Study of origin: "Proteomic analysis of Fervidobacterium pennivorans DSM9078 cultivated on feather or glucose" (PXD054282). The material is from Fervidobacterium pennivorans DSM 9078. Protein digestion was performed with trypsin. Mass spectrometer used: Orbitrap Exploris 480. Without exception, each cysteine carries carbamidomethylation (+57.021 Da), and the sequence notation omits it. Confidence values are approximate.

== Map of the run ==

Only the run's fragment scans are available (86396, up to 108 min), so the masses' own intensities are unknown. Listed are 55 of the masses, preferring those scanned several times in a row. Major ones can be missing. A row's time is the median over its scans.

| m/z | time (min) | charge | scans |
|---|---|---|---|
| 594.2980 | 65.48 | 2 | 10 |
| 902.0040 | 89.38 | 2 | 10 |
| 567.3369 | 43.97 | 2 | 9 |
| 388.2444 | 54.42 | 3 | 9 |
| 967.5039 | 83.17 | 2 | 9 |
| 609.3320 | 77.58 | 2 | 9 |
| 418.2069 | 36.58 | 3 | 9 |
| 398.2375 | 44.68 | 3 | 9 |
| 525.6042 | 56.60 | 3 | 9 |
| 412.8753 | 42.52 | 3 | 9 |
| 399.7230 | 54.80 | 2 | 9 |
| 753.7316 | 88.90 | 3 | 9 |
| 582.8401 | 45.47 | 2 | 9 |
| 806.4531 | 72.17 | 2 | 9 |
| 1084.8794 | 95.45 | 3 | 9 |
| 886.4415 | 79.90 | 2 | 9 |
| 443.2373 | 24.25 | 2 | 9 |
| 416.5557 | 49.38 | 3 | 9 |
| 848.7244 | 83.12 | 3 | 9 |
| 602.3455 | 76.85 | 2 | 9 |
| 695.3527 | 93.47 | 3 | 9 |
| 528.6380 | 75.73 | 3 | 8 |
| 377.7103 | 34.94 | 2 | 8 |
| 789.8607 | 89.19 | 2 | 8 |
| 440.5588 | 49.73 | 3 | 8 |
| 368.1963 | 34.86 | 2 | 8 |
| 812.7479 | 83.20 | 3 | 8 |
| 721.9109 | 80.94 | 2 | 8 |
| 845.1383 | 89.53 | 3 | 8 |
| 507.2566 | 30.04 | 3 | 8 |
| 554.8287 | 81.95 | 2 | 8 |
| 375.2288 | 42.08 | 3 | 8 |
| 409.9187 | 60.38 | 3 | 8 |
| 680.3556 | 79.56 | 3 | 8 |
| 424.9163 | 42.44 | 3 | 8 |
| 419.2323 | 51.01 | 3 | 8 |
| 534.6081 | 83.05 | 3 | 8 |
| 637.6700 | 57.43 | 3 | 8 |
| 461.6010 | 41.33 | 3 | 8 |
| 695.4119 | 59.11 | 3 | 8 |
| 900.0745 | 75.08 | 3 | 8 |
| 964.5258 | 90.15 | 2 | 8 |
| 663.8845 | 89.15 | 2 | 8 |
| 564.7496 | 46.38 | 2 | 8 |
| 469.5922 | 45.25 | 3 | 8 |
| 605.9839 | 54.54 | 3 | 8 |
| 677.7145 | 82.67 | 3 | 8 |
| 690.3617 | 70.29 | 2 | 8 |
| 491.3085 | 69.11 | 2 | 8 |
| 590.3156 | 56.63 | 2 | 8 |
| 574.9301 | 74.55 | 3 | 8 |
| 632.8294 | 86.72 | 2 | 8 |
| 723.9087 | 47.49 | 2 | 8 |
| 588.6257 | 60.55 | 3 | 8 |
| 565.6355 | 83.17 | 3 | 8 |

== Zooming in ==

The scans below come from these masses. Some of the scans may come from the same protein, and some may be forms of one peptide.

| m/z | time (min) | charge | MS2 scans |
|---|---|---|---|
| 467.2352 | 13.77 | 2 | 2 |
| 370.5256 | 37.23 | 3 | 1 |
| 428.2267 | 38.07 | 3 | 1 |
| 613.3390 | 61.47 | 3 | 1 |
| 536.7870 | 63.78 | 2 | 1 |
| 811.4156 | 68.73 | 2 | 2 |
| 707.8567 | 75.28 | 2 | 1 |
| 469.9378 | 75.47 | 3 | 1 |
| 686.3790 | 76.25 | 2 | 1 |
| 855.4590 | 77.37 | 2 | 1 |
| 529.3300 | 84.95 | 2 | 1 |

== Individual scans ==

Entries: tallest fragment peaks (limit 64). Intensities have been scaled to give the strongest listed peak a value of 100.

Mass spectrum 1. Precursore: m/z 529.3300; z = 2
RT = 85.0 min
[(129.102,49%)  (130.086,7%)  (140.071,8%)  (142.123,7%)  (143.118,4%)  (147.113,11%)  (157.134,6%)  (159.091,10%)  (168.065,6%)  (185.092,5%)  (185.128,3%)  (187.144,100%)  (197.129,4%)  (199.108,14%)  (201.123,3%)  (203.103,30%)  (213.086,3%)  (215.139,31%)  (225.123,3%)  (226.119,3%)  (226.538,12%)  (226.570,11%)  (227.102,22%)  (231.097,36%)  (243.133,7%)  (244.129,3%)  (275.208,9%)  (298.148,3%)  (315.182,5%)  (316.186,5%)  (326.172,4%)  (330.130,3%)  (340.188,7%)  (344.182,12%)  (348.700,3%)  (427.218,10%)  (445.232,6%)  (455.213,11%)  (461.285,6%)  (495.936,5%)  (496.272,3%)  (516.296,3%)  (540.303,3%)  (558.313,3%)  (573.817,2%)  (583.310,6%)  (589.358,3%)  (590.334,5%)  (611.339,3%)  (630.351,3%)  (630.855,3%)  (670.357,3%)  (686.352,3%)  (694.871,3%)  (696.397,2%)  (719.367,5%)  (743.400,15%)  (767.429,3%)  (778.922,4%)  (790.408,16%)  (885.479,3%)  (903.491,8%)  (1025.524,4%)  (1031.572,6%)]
Best hit: EILIEILSK
Confidence: 0.90
Fragment matches: {"147.113": "y1", "589.358": "y5", "243.133": "b2", "129.102": "y1-H2O", "130.086": "y1-NH3", "225.123": "b2-H2O", "215.139": "a2"}

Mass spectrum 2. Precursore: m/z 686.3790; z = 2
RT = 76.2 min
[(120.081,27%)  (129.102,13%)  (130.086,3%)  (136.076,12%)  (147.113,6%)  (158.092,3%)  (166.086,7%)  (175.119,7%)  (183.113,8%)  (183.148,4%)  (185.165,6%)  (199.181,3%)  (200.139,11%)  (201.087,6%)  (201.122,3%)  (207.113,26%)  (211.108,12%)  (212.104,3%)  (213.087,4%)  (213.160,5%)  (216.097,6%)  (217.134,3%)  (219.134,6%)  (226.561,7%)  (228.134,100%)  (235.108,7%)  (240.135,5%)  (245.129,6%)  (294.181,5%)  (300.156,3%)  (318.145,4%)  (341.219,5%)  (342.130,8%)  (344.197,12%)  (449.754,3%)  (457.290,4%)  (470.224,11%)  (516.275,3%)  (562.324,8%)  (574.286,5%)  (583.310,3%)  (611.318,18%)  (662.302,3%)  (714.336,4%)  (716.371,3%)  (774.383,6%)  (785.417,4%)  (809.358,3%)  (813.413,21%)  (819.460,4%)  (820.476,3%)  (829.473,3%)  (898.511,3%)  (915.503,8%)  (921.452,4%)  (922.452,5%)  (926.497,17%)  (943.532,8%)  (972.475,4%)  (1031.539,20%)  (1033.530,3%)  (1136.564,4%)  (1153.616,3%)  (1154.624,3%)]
Best hit: LNIPDEKPFVIS
Confidence: 0.60
Fragment matches: {"219.134": "y2", "562.324": "y5", "819.460": "y7", "1031.539": "y9", "516.275": "y9(2+)", "228.134": "b2", "341.219": "b3", "1153.616": "b10", "201.122": "y2-H2O", "211.108": "b2-NH3", "200.139": "a2", "342.130": "int PDE", "344.197": "int PFV", "470.224": "int PDEK", "120.081": "Imm-F", "1154.624": "b10 iso1"}

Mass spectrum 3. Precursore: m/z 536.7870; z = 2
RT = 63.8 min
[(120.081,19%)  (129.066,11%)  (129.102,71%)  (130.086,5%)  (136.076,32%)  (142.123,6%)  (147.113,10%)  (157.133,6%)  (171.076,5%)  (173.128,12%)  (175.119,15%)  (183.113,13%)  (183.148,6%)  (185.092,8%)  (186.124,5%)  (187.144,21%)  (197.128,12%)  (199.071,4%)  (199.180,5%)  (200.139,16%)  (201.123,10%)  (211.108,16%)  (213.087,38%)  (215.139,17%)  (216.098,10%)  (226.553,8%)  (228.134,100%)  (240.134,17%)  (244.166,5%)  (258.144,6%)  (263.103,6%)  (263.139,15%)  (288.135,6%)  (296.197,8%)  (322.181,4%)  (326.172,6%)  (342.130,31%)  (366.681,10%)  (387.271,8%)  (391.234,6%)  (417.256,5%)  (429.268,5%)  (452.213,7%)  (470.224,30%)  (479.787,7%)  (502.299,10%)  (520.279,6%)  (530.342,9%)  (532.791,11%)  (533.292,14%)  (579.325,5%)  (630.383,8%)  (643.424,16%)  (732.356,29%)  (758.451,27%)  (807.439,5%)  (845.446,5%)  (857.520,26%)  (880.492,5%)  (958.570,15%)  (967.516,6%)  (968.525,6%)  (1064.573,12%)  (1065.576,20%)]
Best hit: LNIPDEKPF
Confidence: 0.99
Fragment matches: {"263.139": "y2", "391.234": "y3", "520.279": "y4", "732.356": "y6", "366.681": "y6(2+)", "845.446": "y7", "228.134": "b2", "211.108": "b2-NH3", "200.139": "a2", "326.172": "int IPD", "342.130": "int PDE", "470.224": "int PDEK", "120.081": "Imm-F"}

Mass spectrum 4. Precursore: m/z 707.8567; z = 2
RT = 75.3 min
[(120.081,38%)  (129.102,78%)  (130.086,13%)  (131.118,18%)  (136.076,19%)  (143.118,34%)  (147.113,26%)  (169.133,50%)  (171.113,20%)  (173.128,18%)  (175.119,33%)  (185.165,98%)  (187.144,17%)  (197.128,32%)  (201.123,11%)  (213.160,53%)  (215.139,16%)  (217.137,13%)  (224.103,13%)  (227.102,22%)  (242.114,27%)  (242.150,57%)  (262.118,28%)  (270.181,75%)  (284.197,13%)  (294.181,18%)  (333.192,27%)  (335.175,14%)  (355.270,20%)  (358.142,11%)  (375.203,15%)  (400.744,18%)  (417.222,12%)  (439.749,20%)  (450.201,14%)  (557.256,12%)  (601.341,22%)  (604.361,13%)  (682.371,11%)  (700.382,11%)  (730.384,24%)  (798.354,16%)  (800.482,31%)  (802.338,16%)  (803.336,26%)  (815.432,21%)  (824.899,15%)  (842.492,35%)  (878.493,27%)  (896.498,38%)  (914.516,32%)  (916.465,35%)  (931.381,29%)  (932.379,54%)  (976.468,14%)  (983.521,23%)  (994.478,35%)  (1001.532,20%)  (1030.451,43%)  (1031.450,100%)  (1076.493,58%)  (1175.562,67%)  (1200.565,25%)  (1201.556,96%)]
Best hit: unidentified

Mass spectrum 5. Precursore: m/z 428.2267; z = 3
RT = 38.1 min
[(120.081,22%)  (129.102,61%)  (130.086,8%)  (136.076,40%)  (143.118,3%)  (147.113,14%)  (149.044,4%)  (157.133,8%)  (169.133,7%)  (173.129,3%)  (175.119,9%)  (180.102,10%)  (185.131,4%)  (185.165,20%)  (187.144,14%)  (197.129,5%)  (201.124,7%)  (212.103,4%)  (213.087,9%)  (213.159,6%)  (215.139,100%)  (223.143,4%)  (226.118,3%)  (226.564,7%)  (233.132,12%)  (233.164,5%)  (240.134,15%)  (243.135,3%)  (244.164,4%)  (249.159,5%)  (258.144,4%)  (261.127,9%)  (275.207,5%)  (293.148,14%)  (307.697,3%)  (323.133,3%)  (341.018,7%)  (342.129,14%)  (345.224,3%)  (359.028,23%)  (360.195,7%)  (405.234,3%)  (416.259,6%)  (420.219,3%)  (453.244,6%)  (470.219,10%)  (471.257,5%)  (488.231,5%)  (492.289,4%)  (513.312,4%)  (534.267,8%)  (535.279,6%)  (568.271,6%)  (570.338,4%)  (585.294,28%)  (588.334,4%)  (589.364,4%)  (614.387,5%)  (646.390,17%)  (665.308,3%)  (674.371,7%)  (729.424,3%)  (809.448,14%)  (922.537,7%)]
Best hit: DNKLNIPDEKP
Confidence: 0.50
Fragment matches: {"244.164": "y2", "488.231": "y4", "471.257": "b4", "585.294": "b5", "293.148": "b5(2+)", "470.219": "y4-H2O", "453.244": "b4-H2O", "568.271": "b5-NH3"}

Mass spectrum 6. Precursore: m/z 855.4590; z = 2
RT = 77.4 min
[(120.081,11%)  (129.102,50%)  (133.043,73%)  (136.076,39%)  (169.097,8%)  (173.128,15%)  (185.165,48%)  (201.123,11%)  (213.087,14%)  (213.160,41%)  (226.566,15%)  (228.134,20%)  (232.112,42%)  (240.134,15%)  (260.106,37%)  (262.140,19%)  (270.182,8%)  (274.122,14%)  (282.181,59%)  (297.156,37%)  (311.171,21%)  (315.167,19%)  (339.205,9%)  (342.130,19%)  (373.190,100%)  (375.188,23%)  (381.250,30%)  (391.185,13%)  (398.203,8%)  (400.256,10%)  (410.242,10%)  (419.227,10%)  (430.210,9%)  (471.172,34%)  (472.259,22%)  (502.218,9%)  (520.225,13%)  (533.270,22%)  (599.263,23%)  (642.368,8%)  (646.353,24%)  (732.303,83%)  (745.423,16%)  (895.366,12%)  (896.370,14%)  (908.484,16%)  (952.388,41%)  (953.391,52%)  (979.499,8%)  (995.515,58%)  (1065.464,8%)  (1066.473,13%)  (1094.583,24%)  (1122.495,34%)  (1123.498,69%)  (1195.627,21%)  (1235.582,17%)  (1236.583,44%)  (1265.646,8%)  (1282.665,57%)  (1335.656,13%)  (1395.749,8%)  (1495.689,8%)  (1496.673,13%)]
Best hit: AGVSISTVSYVLNNTGK
Confidence: 0.99
Fragment matches: {"419.227": "y4", "533.270": "y5", "646.353": "y6", "745.423": "y7", "908.484": "y8", "995.515": "y9", "1094.583": "y10", "1195.627": "y11", "1282.665": "y12", "1395.749": "y13", "228.134": "b3", "315.167": "b4", "129.102": "y1-H2O", "1265.646": "y12-NH3", "297.156": "b4-H2O", "410.242": "b5-H2O", "375.188": "int STVS", "136.076": "Imm-Y"}

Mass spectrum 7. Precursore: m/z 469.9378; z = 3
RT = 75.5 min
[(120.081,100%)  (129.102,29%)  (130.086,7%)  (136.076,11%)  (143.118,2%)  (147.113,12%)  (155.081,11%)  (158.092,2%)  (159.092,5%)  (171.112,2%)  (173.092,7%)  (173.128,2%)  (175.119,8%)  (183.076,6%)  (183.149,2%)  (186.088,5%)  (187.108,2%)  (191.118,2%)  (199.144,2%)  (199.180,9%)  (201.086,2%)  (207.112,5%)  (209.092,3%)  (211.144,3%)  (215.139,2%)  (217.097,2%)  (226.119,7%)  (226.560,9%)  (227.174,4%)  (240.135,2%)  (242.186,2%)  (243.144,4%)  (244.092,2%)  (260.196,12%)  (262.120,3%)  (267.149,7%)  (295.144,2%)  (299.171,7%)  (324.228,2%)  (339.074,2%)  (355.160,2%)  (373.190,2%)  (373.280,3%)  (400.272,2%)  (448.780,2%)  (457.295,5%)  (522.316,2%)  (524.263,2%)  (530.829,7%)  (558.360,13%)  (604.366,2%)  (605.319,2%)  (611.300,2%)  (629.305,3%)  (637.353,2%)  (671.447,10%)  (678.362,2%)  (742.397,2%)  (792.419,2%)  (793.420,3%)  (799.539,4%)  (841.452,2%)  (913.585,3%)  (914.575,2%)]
Best hit: EAFFNKIGQILK
Confidence: 0.99
Fragment matches: {"147.113": "y1", "260.196": "y2", "373.280": "y3", "558.360": "y5", "671.447": "y6", "799.539": "y7", "400.272": "y7(2+)", "913.585": "y8", "457.295": "y8(2+)", "530.829": "y9(2+)", "604.366": "y10(2+)", "201.086": "b2", "129.102": "y1-H2O", "130.086": "y1-NH3", "242.186": "y2-H2O", "448.780": "y8-NH3(2+)", "522.316": "y9-NH3(2+)", "183.076": "b2-H2O", "173.092": "a2", "143.118": "int IG-CO", "158.092": "int GQ-CO", "171.112": "int IG", "186.088": "int GQ", "199.180": "int IL-CO", "227.174": "int IL", "243.144": "int NK", "262.120": "int FN", "267.149": "int FF-CO", "295.144": "int FF", "299.171": "int IGQ", "120.081": "Imm-F"}

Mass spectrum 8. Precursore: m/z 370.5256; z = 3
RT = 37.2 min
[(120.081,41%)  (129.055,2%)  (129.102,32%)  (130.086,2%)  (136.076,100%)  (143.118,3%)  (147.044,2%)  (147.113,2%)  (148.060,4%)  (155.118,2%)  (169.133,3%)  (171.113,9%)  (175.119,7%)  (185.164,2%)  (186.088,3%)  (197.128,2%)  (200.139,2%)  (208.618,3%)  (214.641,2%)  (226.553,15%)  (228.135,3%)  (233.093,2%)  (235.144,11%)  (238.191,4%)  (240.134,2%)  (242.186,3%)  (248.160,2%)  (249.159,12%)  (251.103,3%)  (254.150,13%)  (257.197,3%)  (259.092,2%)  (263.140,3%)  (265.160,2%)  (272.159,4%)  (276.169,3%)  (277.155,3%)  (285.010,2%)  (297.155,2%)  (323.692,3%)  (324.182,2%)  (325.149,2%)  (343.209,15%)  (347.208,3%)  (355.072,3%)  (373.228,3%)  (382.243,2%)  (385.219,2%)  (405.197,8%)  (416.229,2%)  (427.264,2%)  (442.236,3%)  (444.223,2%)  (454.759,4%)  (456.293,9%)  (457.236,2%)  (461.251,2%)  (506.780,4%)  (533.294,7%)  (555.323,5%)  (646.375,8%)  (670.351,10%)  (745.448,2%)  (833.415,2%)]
Best hit: YLYDLGHTK
Confidence: 0.99
Fragment matches: {"147.113": "y1", "248.160": "y2", "385.219": "y3", "442.236": "y4", "555.323": "y5", "670.351": "y6", "833.415": "y7", "277.155": "b2", "129.102": "y1-H2O", "130.086": "y1-NH3", "249.159": "a2", "136.076": "Imm-Y"}

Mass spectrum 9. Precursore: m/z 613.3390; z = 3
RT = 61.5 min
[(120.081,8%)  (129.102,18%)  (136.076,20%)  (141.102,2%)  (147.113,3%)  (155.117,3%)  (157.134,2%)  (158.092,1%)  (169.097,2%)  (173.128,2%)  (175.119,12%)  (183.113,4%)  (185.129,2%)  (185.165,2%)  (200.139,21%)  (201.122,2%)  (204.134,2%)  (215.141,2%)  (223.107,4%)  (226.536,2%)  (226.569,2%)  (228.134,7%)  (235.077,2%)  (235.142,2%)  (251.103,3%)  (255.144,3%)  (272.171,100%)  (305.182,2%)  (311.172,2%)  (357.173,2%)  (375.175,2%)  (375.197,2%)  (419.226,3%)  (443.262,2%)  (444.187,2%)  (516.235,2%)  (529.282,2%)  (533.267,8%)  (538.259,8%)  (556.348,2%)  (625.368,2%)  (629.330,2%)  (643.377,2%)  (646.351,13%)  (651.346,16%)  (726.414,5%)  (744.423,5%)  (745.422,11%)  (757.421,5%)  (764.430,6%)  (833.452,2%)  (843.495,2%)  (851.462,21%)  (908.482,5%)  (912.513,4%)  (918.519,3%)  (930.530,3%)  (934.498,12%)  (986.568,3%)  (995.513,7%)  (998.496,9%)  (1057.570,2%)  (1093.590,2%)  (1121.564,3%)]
Against scan 6, this peptide measures about 128.09 Da heavier. Shared peaks include that scan's y4, y5, y6, y7, y8 and y9. Moved by the same mass: scan 6's b4 to 443.262 (b5 here).
Best hit: KAGVSISTVSYVLNNTGK
Confidence: 0.99
Fragment matches: {"147.113": "y1", "204.134": "y2", "305.182": "y3", "419.226": "y4", "533.267": "y5", "646.351": "y6", "745.422": "y7", "908.482": "y8", "995.513": "y9", "200.139": "b2", "443.262": "b5", "556.348": "b6", "643.377": "b7", "744.423": "b8", "843.495": "b9", "930.530": "b10", "1093.590": "b11", "129.102": "y1-H2O", "516.235": "y5-NH3", "629.330": "y6-NH3", "183.113": "b2-NH3", "120.081": "b3-H2O(2+)", "625.368": "b7-H2O", "726.414": "b8-H2O", "912.513": "b10-H2O", "136.076": "Imm-Y"}
Apparently also in the isolation window: NLM(+15.99)SIIYAER (2+), giving y1 175.119, b2 228.134, y3 375.197, y4 538.259, y5 651.346, y6 764.430, y7 851.462, y8 998.496

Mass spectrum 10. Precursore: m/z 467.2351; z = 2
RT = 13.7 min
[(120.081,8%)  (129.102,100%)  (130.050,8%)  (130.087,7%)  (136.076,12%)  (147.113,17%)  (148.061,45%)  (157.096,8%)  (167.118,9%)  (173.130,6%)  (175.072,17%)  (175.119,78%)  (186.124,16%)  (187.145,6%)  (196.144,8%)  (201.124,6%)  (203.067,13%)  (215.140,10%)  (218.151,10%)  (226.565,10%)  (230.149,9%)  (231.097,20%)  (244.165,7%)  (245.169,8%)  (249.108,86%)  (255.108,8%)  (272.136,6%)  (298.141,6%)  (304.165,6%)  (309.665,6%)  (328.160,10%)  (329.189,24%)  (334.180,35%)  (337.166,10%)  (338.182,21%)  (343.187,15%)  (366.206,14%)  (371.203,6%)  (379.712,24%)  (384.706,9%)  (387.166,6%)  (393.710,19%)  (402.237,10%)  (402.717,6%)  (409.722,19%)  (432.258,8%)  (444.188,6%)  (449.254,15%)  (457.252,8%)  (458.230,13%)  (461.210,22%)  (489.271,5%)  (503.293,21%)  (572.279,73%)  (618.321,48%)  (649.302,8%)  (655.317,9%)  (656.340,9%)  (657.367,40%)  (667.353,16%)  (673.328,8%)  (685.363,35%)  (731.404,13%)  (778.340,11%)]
Best hit: DSLDAKER
Confidence: 0.99
Fragment matches: {"175.119": "y1", "304.165": "y2", "432.258": "y3", "503.293": "y4", "618.321": "y5", "309.665": "y5(2+)", "731.404": "y6", "366.206": "y6(2+)", "409.722": "y7(2+)", "203.067": "b2", "298.141": "b3-H2O", "175.072": "a2", "458.230": "prec-H2O(2+)"}

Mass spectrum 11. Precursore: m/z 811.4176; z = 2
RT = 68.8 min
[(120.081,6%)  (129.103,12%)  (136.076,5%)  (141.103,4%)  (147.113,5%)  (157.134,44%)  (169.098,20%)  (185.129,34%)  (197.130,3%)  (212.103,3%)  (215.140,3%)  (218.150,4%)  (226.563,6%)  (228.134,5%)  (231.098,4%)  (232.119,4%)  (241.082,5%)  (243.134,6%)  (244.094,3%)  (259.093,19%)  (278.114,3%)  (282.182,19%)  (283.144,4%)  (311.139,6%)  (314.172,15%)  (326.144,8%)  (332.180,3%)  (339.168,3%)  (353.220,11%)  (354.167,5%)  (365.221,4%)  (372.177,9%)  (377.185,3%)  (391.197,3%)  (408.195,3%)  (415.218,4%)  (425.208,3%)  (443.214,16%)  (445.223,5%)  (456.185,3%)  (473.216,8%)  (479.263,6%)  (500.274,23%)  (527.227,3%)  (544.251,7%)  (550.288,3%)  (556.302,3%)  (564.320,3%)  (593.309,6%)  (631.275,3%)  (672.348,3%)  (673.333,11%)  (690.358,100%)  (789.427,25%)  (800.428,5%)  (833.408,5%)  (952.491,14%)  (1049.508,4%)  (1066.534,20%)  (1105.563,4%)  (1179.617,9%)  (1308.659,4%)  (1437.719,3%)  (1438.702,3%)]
Best hit: AIEELNYVPNNFAK
Confidence: 0.99
Fragment matches: {"147.113": "y1", "218.150": "y2", "365.221": "y3", "479.263": "y4", "593.309": "y5", "690.358": "y6", "789.427": "y7", "952.491": "y8", "1066.534": "y9", "1179.617": "y10", "1308.659": "y11", "185.129": "b2", "314.172": "b3", "443.214": "b4", "556.302": "b5", "833.408": "b7", "129.103": "y1-H2O", "673.333": "y6-NH3", "1049.508": "y9-NH3", "425.208": "b4-H2O", "157.134": "a2", "415.218": "a4", "197.130": "int VP", "212.103": "int PN", "215.140": "int IE-CO", "228.134": "int LN", "231.098": "int EE-CO", "241.082": "int EE-H2O", "243.134": "int IE", "259.093": "int EE", "278.114": "int NY", "326.144": "int PNN", "354.167": "int IEE-H2O", "372.177": "int IEE", "377.185": "int NYV", "391.197": "int LNY", "473.216": "int PNNF", "544.251": "int PNNFA", "120.081": "Imm-F", "136.076": "Imm-Y"}

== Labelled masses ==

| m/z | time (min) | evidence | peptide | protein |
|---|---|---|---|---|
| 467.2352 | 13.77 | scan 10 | DSLDAKER | Transcriptional regulator (H9UBP1) |
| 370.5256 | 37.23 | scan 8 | YLYDLGHTK | Transcriptional regulator (H9UBP1) |
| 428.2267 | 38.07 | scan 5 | DNKLNIPDEKP (uncertain) | ftsY, if the peptide is right |
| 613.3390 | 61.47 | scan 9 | KAGVSISTVSYVLNNTGK | Transcriptional regulator (H9UBP1) |
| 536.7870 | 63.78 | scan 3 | LNIPDEKPF | ftsY |
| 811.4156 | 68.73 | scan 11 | AIEELNYVPNNFAK | Transcriptional regulator (H9UBP1) |
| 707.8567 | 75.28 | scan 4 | unlabelled | - |
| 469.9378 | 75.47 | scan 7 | EAFFNKIGQILK | ftsY |
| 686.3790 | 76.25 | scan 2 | LNIPDEKPFVIS (uncertain) | ftsY, if the peptide is right |
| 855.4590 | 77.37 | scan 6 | AGVSISTVSYVLNNTGK | Transcriptional regulator (H9UBP1) |
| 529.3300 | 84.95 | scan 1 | EILIEILSK | ftsY |

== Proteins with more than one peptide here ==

- Scans 1, 3 and 7: 3 peptides of Signal recognition particle receptor FtsY (ftsY, H9UEZ5). These scans cover residues 16-27, 74-82 and 86-94 of its 306 residues. Scans 2 and 5 may belong here too.
- Scans 6, 8, 9, 10 and 11: 5 peptides of Transcriptional regulator (Ferpe_0818, H9UBP1). These scans cover residues 10-27, 39-52, 170-178 and 187-194 of its 338 residues.